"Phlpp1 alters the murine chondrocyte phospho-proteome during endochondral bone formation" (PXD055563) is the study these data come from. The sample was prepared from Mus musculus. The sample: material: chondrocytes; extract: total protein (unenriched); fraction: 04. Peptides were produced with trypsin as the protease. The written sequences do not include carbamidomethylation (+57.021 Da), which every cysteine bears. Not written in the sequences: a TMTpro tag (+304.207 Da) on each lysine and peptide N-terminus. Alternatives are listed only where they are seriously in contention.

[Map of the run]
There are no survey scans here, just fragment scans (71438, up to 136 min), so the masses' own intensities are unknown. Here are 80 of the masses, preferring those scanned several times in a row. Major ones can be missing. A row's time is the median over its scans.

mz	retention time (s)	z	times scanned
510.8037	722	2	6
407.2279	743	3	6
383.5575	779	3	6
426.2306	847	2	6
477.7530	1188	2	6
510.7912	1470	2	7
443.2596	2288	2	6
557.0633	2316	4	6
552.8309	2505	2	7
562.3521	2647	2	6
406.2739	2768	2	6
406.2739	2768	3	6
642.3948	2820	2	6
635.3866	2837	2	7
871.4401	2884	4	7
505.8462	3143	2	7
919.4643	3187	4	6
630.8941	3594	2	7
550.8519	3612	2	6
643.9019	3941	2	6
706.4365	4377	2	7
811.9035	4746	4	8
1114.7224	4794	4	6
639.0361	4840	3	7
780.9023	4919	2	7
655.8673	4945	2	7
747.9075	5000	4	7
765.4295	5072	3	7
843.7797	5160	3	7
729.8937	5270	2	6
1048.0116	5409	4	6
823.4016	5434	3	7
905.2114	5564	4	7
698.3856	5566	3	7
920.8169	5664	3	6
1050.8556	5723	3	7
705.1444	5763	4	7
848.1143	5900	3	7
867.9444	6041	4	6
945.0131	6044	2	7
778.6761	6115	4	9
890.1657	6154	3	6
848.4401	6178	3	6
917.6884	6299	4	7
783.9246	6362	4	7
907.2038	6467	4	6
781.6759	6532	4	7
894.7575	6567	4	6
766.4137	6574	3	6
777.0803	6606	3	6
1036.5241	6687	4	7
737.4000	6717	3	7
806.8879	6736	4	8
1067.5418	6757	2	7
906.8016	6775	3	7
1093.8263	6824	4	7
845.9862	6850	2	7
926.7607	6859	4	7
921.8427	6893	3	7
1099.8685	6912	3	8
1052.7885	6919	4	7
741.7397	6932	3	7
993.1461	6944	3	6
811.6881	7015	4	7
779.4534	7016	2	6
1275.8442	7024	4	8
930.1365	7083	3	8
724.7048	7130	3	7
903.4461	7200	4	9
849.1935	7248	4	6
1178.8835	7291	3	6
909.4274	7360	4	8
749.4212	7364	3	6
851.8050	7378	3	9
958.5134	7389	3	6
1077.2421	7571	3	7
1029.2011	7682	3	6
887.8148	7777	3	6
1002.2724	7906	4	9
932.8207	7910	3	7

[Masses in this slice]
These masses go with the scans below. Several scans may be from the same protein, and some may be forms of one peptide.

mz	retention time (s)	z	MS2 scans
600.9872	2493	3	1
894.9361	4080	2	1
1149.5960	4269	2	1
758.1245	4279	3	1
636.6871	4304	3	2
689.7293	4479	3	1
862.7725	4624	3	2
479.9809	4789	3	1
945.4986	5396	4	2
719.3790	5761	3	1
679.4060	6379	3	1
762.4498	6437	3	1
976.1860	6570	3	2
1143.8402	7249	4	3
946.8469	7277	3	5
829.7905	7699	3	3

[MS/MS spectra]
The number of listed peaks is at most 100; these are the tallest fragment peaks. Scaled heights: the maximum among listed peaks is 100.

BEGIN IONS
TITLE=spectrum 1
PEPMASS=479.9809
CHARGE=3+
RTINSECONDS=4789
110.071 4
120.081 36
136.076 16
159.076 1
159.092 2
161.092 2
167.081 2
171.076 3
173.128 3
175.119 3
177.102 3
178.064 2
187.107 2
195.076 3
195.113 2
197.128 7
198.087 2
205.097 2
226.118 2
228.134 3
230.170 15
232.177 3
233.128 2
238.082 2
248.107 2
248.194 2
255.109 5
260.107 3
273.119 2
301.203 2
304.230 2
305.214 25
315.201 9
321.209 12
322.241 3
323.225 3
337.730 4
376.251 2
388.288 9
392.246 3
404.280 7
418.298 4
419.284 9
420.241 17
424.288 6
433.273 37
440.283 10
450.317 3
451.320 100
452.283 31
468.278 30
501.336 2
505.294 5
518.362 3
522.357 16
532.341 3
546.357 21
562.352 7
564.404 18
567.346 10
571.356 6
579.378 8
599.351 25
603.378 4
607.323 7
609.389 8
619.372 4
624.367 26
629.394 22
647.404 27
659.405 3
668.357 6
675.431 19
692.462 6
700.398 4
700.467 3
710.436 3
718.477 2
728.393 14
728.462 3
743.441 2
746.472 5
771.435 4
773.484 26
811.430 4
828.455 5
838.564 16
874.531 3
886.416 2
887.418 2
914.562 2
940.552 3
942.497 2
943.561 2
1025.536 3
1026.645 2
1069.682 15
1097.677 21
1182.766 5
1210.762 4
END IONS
First choice: QLTVQLK (prob. 0.98)
From: KN motif and ankyrin repeat domain-containing protein 2 (Kank2, Q8BX02)
Peak annotations:
305.21	cleaved tag
433.27	b1
451.32	y1
518.36	a2
546.36	b2
564.40	y2
629.39	b3-H2O
647.40	b3
675.43	y3-NH3
692.46	y3
718.48	a4
728.46	b4-H2O
746.47	b4
874.53	b5

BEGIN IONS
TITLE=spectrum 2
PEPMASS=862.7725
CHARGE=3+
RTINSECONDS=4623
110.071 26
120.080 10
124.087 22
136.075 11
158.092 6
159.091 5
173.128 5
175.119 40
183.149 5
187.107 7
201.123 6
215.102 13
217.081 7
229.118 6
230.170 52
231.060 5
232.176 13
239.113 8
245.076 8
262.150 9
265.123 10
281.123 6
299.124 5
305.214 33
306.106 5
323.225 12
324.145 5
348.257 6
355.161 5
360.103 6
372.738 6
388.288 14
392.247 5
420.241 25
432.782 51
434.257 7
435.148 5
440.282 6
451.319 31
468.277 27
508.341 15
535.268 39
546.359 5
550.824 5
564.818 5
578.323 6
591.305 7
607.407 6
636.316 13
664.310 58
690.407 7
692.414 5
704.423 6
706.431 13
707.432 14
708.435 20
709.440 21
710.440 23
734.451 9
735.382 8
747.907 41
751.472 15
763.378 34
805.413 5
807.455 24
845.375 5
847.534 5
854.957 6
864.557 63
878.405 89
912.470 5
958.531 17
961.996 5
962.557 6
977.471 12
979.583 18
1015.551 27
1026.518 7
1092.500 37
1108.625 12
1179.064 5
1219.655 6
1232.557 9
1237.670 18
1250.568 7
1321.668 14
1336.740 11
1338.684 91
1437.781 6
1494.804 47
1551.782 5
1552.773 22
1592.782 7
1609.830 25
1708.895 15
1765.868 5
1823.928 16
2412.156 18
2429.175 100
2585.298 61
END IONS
First choice: DDEVDVDGTVEEDLGKSR (prob. 0.99)
From: Endoplasmin (Hsp90b1, P08113)
Peak annotations:
158.09	y1-NH3
173.13	internal TV-CO
175.12	y1
187.11	internal VD-CO
201.12	internal TV
215.10	internal VD
217.08	internal DE-CO
229.12	internal EV
245.08	internal DE
262.15	y2
305.21	cleaved tag
392.25	a1
420.24	b1
432.78	y5^2
535.27	b2
636.32	a3
664.31	b3
734.45	y4-NH3
735.38	a4
747.91	y11^2
751.47	y4
763.38	b4
805.41	y12^2
847.53	y5-NH3
854.96	y13^2
864.56	y5
878.41	b5
912.47	y14^2
962.00	y15^2
962.56	y6-NH3
977.47	b6
979.58	y6
1026.52	y16^2
1092.50	b7
1108.63	y7
1219.66	y8-H2O
1232.56	b9-H2O
1237.67	y8
1250.57	b9
1336.74	y9
1437.78	y10
1494.80	y11
1609.83	y12
1708.90	y13
1823.93	y14

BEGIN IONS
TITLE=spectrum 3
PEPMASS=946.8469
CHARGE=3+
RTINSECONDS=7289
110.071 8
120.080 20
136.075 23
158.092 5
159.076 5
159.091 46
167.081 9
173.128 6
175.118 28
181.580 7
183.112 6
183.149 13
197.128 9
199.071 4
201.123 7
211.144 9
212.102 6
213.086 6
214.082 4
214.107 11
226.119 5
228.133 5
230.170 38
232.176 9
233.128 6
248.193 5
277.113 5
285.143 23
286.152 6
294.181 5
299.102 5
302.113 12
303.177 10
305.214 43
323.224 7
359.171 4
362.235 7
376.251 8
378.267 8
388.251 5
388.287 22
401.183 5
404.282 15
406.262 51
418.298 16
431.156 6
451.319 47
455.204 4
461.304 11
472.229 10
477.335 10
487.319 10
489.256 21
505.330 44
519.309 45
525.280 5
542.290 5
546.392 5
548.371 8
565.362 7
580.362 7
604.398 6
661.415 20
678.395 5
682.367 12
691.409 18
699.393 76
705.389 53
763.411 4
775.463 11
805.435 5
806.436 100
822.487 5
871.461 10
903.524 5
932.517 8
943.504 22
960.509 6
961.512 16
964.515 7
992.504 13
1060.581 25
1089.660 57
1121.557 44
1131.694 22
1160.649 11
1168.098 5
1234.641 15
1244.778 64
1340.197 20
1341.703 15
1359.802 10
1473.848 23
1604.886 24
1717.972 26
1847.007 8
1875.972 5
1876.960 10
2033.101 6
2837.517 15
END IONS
First choice: TVWDWELMNDIKPIWQR (prob. 0.99)
From: Endoplasmin (Hsp90b1, P08113)
Peak annotations:
158.09	y1-NH3
159.09	imm. W
175.12	y1
183.15	internal PI-CO
211.14	internal PI
286.15	y2-NH3
302.11	internal WD
303.18	y2
305.21	cleaved tag
378.27	a1
401.18	internal VWD
406.26	b1
431.16	internal DWE
472.23	y3-NH3
477.34	a2
487.32	b2-H2O
489.26	y3
505.33	b2
525.28	internal PIWQ
546.39	internal IK
661.42	internal DIK
682.37	y5-NH3
691.41	b3
699.39	y5
775.46	internal NDIK
806.44	b4
1121.56	b6
1131.69	y6
1234.64	b7
1244.78	y7
1359.80	y8
1473.85	y9
1604.89	y10
1717.97	y11
1847.01	y12
2033.10	y13

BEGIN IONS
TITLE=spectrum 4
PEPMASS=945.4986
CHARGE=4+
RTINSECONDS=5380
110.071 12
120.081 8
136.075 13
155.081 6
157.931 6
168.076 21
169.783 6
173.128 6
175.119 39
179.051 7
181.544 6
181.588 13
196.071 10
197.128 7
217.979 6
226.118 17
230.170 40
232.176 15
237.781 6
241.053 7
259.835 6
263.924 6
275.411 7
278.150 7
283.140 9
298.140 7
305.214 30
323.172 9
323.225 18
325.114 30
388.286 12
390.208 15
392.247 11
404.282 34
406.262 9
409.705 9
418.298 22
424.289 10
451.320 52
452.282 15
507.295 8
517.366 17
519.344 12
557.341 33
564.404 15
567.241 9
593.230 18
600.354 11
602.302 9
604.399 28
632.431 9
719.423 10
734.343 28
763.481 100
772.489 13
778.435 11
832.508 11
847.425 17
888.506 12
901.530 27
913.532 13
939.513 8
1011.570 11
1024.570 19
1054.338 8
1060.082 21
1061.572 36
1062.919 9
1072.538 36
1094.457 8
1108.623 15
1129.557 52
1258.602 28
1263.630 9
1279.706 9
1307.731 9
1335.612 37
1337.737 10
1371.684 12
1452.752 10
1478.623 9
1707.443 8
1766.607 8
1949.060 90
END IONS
First choice: VLSPAECPQLRPPGAAVATTSLEGPQLSQESQR (prob. 0.99)
From: KN motif and ankyrin repeat domain-containing protein 2 (Kank2, Q8BX02)
Peak annotations:
175.12	y1
226.12	internal PGA
283.14	internal GPQ
298.14	internal PAE
305.21	cleaved tag
323.17	internal PPGA
390.21	y3
404.28	b1
517.37	b2
604.40	b3
734.34	y6
772.49	b5
778.44	b11^2
847.43	y7
901.53	b6
939.51	b15^2
1024.57	b17^2
1060.08	b18^2
1072.54	y9
1129.56	y10
1258.60	y11
1371.68	y12
1949.06	b16

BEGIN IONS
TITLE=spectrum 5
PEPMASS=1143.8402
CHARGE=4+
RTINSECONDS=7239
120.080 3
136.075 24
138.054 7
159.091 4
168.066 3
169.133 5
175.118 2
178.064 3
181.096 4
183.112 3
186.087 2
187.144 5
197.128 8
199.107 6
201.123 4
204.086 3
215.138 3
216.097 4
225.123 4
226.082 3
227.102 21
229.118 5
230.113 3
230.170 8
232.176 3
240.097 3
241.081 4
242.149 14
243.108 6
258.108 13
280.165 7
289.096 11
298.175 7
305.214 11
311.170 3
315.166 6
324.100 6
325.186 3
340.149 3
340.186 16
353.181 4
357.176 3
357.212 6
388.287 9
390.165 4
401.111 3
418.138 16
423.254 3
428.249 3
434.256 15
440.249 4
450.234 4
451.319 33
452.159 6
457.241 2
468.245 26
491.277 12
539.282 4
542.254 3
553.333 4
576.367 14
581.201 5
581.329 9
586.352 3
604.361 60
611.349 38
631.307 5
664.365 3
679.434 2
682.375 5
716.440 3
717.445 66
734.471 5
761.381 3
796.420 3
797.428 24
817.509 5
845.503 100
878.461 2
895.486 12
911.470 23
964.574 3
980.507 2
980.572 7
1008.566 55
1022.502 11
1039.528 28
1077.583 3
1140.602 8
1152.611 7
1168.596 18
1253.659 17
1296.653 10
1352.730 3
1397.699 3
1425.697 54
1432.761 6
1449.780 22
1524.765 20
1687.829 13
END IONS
First choice: EGILQYCQEVYPELQITNVVEANQPVTIQNWCK (prob. 0.99)
From: Amyloid-beta precursor protein (App, P12023)
Peak annotations:
136.08	imm. Y
159.09	imm. W
169.13	internal PV-CO
183.11	internal VT-H2O
186.09	internal AN
187.14	internal IT-CO
197.13	internal PV
199.11	internal PE-CO
201.12	internal VT
215.14	internal IT
216.10	internal TN
227.10	internal PE
229.12	internal EV
230.11	internal QE-CO
240.10	internal QE-H2O
242.15	internal LQ
243.11	internal NQ
258.11	internal QE
280.17	internal PVT-H2O
289.10	internal CQ
298.18	internal PVT
305.21	cleaved tag
315.17	internal TNV
324.10	internal YC
325.19	internal QPV
340.19	internal PEL
357.18	internal QEV
390.17	internal YPE
418.14	internal CQE
428.25	internal ITNV
434.26	b1
451.32	y1
452.16	internal QYC
457.24	internal QITN
468.25	internal PELQ
491.28	b2
576.37	a3
581.20	internal YCQE
581.33	internal PELQI
586.35	b3-H2O
604.36	b3
611.35	y2
682.38	internal PELQIT
717.45	b4
797.43	y3
817.51	a5
845.50	b5
911.47	y4
980.57	a6
1008.57	b6
1022.50	y5-NH3
1039.53	y5
1140.60	a7
1152.61	y6
1168.60	b7
1253.66	y7
1296.65	b8
1352.73	y8
1397.70	a9
1425.70	b9
1432.76	y9-NH3
1449.78	y9
1524.77	b10
1687.83	b11

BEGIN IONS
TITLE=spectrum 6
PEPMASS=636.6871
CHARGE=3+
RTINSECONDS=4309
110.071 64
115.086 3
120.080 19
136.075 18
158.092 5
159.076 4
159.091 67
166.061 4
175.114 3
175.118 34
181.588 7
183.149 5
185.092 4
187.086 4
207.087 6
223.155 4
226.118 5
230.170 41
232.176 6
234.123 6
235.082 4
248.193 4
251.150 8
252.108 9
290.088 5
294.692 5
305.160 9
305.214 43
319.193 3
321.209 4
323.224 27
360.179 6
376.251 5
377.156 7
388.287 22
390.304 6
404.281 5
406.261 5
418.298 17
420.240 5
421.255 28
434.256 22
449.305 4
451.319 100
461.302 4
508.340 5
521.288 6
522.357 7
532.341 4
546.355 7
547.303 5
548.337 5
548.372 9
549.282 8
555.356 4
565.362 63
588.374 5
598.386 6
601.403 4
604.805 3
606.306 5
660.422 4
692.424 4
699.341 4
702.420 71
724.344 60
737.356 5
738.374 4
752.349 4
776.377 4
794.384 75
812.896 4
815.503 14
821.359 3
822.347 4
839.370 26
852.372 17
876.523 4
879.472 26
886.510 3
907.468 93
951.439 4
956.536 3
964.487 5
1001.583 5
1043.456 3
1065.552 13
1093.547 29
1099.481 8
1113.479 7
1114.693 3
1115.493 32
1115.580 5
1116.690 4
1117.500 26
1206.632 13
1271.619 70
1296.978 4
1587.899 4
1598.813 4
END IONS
First choice: ESDTGLWLHNK (prob. 0.99)
From: Negative elongation factor A (Nelfa, Q8BG30)
Peak annotations:
110.07	imm. H
159.08	internal TG
159.09	imm. W
223.16	internal LH-CO
251.15	internal LH
252.11	internal HN
305.21	cleaved tag
406.26	a1
434.26	b1
451.32	y1
521.29	b2
548.34	y2-NH3
565.36	y2
702.42	y3
737.36	b4
776.38	b5-H2O
794.38	b5
815.50	y4
879.47	a6
907.47	b6
1001.58	y5
1065.55	a7
1093.55	b7
1206.63	b8

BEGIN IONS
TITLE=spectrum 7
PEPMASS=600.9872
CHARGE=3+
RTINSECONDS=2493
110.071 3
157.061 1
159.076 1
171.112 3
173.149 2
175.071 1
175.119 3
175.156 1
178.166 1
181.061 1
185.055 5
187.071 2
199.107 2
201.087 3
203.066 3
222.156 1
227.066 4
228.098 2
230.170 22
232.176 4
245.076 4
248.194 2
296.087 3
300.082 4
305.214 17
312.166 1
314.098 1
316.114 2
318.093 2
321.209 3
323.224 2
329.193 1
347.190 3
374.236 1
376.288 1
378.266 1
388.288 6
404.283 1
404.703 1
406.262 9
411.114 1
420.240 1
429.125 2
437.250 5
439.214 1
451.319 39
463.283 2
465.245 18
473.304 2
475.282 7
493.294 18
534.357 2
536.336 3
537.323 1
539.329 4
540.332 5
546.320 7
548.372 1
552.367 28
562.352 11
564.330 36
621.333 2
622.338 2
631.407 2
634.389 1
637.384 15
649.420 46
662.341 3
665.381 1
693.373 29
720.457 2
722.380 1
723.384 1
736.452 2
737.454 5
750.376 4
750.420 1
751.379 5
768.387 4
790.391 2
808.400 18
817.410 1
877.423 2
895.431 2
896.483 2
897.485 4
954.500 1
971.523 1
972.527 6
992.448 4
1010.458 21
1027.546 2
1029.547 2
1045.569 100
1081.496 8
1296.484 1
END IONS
First choice: TSAEDSDAAPTK (prob. 0.99)
From: Nucleolar GTP-binding protein 2 (Gnl2, Q99LH1)
Peak annotations:
159.08	internal SA
171.11	internal PT-CO
175.07	internal DS-CO
185.06	internal DS-H2O
187.07	internal DA
199.11	internal PT
201.09	internal AE
203.07	internal DS
227.07	internal ED-H2O
245.08	internal ED
300.08	internal DSD-H2O
305.21	cleaved tag
316.11	internal AED
318.09	internal DSD
378.27	a1
406.26	b1
451.32	y1
475.28	b2-H2O
493.29	b2
534.36	y2-H2O
536.34	a3
546.32	b3-H2O
552.37	y2
564.33	b3
631.41	y3-H2O
649.42	y3
665.38	a4
693.37	b4
720.46	y4
790.39	b5-H2O
808.40	b5
877.42	b6-H2O
895.43	b6
992.45	b7-H2O
1010.46	b7
1081.50	b8

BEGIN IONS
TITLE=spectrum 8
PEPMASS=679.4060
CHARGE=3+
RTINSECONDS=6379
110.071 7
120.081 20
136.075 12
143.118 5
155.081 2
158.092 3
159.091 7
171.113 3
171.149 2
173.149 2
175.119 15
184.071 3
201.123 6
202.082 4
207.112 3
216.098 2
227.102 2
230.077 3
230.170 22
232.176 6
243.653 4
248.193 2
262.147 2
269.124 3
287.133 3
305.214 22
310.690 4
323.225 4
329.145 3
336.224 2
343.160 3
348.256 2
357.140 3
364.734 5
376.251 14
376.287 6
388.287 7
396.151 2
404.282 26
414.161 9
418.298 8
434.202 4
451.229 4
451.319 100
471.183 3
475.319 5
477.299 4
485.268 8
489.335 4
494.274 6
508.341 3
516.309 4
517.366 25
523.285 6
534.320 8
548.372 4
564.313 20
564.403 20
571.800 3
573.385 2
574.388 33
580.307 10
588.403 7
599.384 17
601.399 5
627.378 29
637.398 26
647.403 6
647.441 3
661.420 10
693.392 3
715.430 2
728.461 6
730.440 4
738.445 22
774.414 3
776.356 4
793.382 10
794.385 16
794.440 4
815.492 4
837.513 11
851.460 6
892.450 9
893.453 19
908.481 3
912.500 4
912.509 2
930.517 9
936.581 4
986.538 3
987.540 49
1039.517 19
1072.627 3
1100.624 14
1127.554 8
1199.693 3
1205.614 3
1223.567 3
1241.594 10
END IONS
First choice: VLGPGSDGIVVTWK (prob. 0.99)
From: Triple functional domain protein (Trio, Q0KL02)
Peak annotations:
159.09	imm. W
305.21	cleaved tag
310.69	y2-NH3^2
357.14	internal PGSD
376.29	a1
404.28	b1
414.16	internal PGSDG
451.32	y1
517.37	b2
574.39	b3
637.40	y2
728.46	b5
738.45	y3
815.49	b6
837.51	y4
912.51	b7-H2O
930.52	b7
936.58	y5
987.54	b8
1072.63	a9
1100.62	b9
1199.69	b10

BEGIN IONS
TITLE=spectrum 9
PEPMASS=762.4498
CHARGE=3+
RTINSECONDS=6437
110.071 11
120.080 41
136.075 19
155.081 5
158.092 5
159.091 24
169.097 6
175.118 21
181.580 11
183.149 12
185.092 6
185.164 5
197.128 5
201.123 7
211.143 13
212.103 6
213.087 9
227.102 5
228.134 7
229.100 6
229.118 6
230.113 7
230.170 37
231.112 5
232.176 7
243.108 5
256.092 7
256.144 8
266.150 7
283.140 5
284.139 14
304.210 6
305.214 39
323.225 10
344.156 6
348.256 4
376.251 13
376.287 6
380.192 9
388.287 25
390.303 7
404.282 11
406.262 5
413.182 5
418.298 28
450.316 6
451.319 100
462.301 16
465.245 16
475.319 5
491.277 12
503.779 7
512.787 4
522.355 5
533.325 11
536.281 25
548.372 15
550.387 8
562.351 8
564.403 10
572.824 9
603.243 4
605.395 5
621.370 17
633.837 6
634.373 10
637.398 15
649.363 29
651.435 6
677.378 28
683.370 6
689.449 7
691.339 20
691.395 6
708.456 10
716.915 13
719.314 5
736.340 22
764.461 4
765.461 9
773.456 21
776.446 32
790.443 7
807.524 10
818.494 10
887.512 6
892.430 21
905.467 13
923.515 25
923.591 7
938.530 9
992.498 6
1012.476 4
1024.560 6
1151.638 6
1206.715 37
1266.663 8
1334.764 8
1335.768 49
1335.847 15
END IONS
First choice: LGSDVFTQNVIVGTVK (prob. 0.99)
From: Calcium-independent phospholipase A2-gamma (Pnpla8, Q8K1N1)
Peak annotations:
120.08	imm. F
305.21	cleaved tag
344.16	internal TQN
390.30	a1
418.30	b1
451.32	y1
475.32	b2
550.39	y2
562.35	b3
651.44	y3
677.38	b4
708.46	y4
776.45	b5
807.52	y5
923.52	b6
1024.56	b7
1266.66	b9

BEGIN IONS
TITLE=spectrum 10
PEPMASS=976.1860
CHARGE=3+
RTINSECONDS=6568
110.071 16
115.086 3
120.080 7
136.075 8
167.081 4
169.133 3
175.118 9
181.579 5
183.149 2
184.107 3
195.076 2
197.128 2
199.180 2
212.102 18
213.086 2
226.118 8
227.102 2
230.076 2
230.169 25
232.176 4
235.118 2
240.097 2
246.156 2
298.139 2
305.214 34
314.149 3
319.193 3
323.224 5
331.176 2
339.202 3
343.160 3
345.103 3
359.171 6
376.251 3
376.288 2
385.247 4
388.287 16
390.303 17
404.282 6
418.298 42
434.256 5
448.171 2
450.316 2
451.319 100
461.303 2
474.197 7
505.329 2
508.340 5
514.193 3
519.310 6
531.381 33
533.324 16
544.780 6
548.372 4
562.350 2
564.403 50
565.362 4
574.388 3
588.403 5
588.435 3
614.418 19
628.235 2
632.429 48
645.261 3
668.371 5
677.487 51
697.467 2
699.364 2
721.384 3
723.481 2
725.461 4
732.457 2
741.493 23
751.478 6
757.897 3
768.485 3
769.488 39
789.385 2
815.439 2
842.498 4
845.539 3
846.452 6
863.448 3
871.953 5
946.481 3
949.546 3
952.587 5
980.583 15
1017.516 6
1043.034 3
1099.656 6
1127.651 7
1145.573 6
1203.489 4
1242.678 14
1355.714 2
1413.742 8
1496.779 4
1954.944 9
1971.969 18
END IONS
First choice: EVPTDGNAGLLAEPQIAMFCGK (prob. 0.99)
From: Amyloid-beta precursor protein (App, P12023)
Peak annotations:
120.08	imm. F
305.21	cleaved tag
434.26	b1
451.32	y1
505.33	a2
508.34	y2
533.32	b2
668.37	y3
815.44	y4
846.45	b5
946.48	y5
1017.52	b7
1145.57	b9
1355.71	y9

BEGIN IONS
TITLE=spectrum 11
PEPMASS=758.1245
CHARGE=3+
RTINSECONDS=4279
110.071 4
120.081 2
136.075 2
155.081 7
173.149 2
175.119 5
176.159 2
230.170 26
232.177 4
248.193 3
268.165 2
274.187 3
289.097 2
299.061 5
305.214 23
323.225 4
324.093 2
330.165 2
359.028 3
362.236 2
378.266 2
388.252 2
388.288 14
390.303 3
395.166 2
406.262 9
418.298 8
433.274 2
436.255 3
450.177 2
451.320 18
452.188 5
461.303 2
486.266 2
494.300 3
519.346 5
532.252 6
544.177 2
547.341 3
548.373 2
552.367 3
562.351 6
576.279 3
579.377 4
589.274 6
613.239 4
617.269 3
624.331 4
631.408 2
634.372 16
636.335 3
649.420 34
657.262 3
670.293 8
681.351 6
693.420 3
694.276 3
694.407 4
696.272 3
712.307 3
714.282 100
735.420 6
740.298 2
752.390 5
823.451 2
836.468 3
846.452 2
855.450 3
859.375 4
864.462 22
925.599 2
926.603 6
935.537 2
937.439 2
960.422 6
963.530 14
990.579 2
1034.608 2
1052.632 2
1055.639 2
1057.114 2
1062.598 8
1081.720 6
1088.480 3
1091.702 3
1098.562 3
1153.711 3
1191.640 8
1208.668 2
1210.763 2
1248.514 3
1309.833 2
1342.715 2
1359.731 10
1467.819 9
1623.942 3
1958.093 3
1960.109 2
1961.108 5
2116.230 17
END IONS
First choice: TLDTEVVEKPTK (prob. 0.99)
From: Negative elongation factor A (Nelfa, Q8BG30)
Peak annotations:
305.21	cleaved tag
330.17	internal LDT
378.27	a1
406.26	b1
451.32	y1
519.35	b2
552.37	y2
631.41	y3-H2O
634.37	b3
649.42	y3
735.42	b4
836.47	a5
846.45	b5-H2O
864.46	b5
935.54	a6
963.53	b6
1034.61	a7
1062.60	b7
1081.72	y4
1191.64	b8
1210.76	y5
1309.83	y6
1623.94	b9

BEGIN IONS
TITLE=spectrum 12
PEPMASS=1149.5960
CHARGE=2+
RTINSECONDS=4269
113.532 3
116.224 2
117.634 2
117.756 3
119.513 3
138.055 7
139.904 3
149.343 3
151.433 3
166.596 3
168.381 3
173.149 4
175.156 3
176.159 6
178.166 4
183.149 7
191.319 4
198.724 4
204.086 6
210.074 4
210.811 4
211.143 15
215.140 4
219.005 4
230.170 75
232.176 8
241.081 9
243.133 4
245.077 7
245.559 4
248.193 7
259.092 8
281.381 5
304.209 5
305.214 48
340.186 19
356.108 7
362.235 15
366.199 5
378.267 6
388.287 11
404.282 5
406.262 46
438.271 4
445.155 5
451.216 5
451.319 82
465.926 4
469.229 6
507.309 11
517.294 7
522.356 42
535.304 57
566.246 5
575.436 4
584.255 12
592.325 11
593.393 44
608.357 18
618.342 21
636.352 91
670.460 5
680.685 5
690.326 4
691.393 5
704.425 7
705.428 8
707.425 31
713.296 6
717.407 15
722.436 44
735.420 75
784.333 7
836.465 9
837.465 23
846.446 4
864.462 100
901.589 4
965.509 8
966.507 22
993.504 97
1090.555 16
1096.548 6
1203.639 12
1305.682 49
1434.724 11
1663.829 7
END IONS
First choice: TETVEEPLEEDEAAK (prob. 0.99)
From: Endoplasmin (Hsp90b1, P08113)
Peak annotations:
183.15	internal PL-CO
211.14	internal PL
215.14	internal LE-CO
241.08	internal EE-H2O
243.13	internal LE
245.08	internal ED
259.09	internal EE
305.21	cleaved tag
340.19	internal EPL
378.27	a1
406.26	b1
445.16	internal EDEA
451.32	y1
469.23	internal EEPL
507.31	a2
517.29	b2-H2O
522.36	y2
535.30	b2
584.26	internal PLEED
593.39	y3
608.36	a3
618.34	b3-H2O
636.35	b3
704.43	y4-H2O
707.43	a4
713.30	internal PLEEDE
717.41	b4-H2O
722.44	y4
735.42	b4
836.47	a5
837.47	y5
846.45	b5-H2O
864.46	b5
965.51	a6
966.51	y6
993.50	b6
1090.56	b7
1203.64	b8
1305.68	y9
1434.72	y10

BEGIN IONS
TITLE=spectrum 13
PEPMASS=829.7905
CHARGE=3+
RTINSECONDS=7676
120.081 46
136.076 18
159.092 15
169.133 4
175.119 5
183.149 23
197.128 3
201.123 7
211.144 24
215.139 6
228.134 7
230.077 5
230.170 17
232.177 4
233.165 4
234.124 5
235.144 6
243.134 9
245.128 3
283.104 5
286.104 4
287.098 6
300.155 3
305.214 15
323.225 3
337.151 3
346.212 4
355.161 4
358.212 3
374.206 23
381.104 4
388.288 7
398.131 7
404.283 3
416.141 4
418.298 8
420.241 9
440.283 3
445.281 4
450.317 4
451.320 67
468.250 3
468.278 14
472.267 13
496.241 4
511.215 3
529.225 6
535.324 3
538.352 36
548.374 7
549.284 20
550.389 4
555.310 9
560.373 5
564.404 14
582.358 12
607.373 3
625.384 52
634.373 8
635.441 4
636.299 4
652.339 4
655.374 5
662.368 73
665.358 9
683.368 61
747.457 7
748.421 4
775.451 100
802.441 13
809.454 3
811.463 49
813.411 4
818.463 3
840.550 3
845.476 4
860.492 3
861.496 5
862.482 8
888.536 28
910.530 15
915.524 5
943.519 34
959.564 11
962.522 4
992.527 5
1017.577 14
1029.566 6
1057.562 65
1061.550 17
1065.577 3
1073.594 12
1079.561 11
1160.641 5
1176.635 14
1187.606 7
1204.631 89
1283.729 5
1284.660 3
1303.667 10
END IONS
First choice: YSQFINFPIYVWSSK (prob. 0.99)
From: Endoplasmin (Hsp90b1, P08113)
Peak annotations:
120.08	imm. F
136.08	imm. Y
159.09	imm. W
183.15	internal PI-CO
211.14	internal PI
228.13	internal IN
245.13	internal FP
305.21	cleaved tag
358.21	internal FPI
374.21	internal PIY
440.28	a1
451.32	y1
468.28	b1
538.35	y2
555.31	b2
607.37	y3-H2O
625.38	y3
655.37	a3
665.36	b3-H2O
683.37	b3
811.46	y4
813.41	b4-NH3
910.53	y5
915.52	a5
943.52	b5
1029.57	a6
1057.56	b6
1073.59	y6
1176.64	a7
1187.61	b7-NH3
1204.63	b7
1283.73	y8
1284.66	b8-NH3

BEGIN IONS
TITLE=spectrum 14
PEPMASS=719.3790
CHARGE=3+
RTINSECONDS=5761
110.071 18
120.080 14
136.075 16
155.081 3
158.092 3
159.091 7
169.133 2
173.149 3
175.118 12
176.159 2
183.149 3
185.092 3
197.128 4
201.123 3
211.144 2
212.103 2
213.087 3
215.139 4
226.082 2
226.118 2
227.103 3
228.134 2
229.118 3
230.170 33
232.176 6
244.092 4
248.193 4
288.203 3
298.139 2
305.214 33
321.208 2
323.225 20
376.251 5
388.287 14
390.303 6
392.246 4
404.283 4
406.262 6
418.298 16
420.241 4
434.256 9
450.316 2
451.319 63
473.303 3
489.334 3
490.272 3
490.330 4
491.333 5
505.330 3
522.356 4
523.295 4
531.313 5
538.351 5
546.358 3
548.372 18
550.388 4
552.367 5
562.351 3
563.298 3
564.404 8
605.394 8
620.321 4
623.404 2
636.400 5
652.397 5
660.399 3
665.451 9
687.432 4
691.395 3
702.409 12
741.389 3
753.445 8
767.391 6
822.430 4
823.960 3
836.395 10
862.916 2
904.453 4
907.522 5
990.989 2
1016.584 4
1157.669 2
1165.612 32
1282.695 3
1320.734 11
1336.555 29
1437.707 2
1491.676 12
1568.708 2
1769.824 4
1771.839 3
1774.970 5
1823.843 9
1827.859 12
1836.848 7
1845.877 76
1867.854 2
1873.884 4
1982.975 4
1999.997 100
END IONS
First choice: EEASDYLELDTIK and a sodium ion in place of a proton (+21.982 Da), position not fixed by the fragments (prob. 0.90)
From: Endoplasmin (Hsp90b1, P08113)
Peak annotations:
136.08	imm. Y
305.21	cleaved tag
406.26	a1
434.26	b1
451.32	y1
563.30	b2
564.40	y2
665.45	y3
836.40	b5
1157.67	y7
1320.73	y8
1491.68	b10

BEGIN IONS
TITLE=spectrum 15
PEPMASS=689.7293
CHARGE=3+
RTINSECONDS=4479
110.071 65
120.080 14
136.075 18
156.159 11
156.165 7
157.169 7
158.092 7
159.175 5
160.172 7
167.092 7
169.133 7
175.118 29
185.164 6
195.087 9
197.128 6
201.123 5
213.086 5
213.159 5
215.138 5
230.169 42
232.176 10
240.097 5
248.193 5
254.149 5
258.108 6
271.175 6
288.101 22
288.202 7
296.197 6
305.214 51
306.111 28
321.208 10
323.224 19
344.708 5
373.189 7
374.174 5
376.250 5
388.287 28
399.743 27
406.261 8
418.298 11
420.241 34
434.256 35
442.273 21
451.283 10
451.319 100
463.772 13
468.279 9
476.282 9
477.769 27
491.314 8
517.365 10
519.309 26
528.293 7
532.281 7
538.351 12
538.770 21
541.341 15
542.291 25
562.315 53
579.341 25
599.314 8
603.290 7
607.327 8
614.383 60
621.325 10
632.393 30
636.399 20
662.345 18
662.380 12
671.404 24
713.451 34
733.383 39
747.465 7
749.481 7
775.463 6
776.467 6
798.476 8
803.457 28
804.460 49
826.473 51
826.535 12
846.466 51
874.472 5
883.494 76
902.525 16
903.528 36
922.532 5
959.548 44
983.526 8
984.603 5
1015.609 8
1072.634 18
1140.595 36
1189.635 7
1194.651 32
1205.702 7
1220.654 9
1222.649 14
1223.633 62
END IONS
First choice: DVLGHGAEGTIVYK (prob. 0.99)
From: Serine/threonine-protein kinase/endoribonuclease IRE1 (Ern1, Q9EQY0)
Peak annotations:
110.07	imm. H
136.08	imm. Y
240.10	internal GAE-H2O
258.11	internal GAE
305.21	cleaved tag
420.24	b1
451.32	y1
477.77	b7^2
491.31	a2
519.31	b2
542.29	b8^2
614.38	y2
621.33	b10^2
632.39	b3
671.40	b4-H2O
713.45	y3
798.48	a5
826.47	b5
826.54	y4
883.49	b6
984.60	y6
1140.60	b9
1223.63	b10-H2O

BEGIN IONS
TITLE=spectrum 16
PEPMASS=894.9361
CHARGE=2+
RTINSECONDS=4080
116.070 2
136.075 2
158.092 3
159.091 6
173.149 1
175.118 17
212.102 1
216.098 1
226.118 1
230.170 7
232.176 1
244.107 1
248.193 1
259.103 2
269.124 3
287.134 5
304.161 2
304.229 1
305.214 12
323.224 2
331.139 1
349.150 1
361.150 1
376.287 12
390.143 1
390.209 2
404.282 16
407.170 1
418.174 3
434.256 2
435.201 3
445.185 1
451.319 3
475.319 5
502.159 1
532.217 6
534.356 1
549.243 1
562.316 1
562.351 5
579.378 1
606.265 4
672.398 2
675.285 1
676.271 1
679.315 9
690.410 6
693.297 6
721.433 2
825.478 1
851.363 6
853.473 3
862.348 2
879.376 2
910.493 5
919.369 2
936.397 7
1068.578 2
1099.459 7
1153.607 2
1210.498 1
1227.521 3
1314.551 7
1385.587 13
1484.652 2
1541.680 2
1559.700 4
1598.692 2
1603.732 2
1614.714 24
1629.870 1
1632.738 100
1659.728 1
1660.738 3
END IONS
First choice: VASQYGWSGNMER (prob. 0.99)
From: Endoplasmin (Hsp90b1, P08113)
Peak annotations:
136.08	imm. Y
158.09	y1-NH3
159.09	imm. W
175.12	y1
216.10	internal SQ
244.11	internal GW
259.10	internal SGN
287.13	y2-NH3
304.16	y2
305.21	cleaved tag
331.14	internal GWS
349.15	internal QYG
376.29	a1
390.14	internal SGNM
404.28	b1
407.17	internal YGW
418.17	y3-NH3
435.20	y3
445.19	internal WSGN
475.32	b2
532.22	y4-NH3
534.36	a3
549.24	y4
562.35	b3
606.27	y5
672.40	b4-H2O
675.29	y6-H2O
676.27	y6-NH3
690.41	b4
693.30	y6
825.48	a5
853.47	b5
862.35	y7-NH3
879.38	y7
910.49	b6
919.37	y8-NH3
936.40	y8
1099.46	y9
1210.50	y10-NH3
1227.52	y10
1314.55	y11
1385.59	y12

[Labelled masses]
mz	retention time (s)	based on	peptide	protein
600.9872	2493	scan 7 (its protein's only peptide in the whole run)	TSAEDSDAAPTK	Gnl2 (rests on one peptide)
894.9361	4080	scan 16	VASQYGWSGNMER	Hsp90b1
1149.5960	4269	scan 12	TETVEEPLEEDEAAK	Hsp90b1
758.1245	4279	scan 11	TLDTEVVEKPTK	Nelfa
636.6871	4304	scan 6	ESDTGLWLHNK	Nelfa
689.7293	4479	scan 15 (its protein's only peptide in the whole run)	DVLGHGAEGTIVYK	Ern1 (rests on one peptide)
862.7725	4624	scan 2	DDEVDVDGTVEEDLGKSR	Hsp90b1
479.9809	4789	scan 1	QLTVQLK	Kank2
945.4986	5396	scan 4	VLSPAECPQLRPPGAAVATTSLEGPQLSQESQR	Kank2
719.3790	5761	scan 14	EEASDYLELDTIK plus a sodium ion in place of a proton (+21.982 Da), site not determined	Hsp90b1
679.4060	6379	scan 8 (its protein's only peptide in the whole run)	VLGPGSDGIVVTWK	Trio (rests on one peptide)
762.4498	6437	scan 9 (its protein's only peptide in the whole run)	LGSDVFTQNVIVGTVK	Pnpla8 (rests on one peptide)
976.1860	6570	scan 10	EVPTDGNAGLLAEPQIAMFCGK	App
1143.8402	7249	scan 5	EGILQYCQEVYPELQITNVVEANQPVTIQNWCK	App
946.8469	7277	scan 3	TVWDWELMNDIKPIWQR	Hsp90b1
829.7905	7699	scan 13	YSQFINFPIYVWSSK	Hsp90b1

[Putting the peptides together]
- Scans 1 and 4: 2 peptides of KN motif and ankyrin repeat domain-containing protein 2 (Kank2, Q8BX02). These scans cover residues 227-233 and 530-562 of its 843 residues.
- Scans 2, 3, 12, 13, 14 and 16: 6 peptides of Endoplasmin (Hsp90b1, P08113). These scans cover residues 22-39, 253-265, 271-300, 329-345 and 648-660 of its 802 residues.
- Scans 5 and 10: 2 peptides of Amyloid-beta precursor protein (App, P12023). These scans cover residues 19-40 and 67-99 of its 770 residues.
- Scans 6 and 11: 2 peptides of Negative elongation factor A (Nelfa, Q8BG30). These scans cover residues 6-16 and 277-288 of its 530 residues.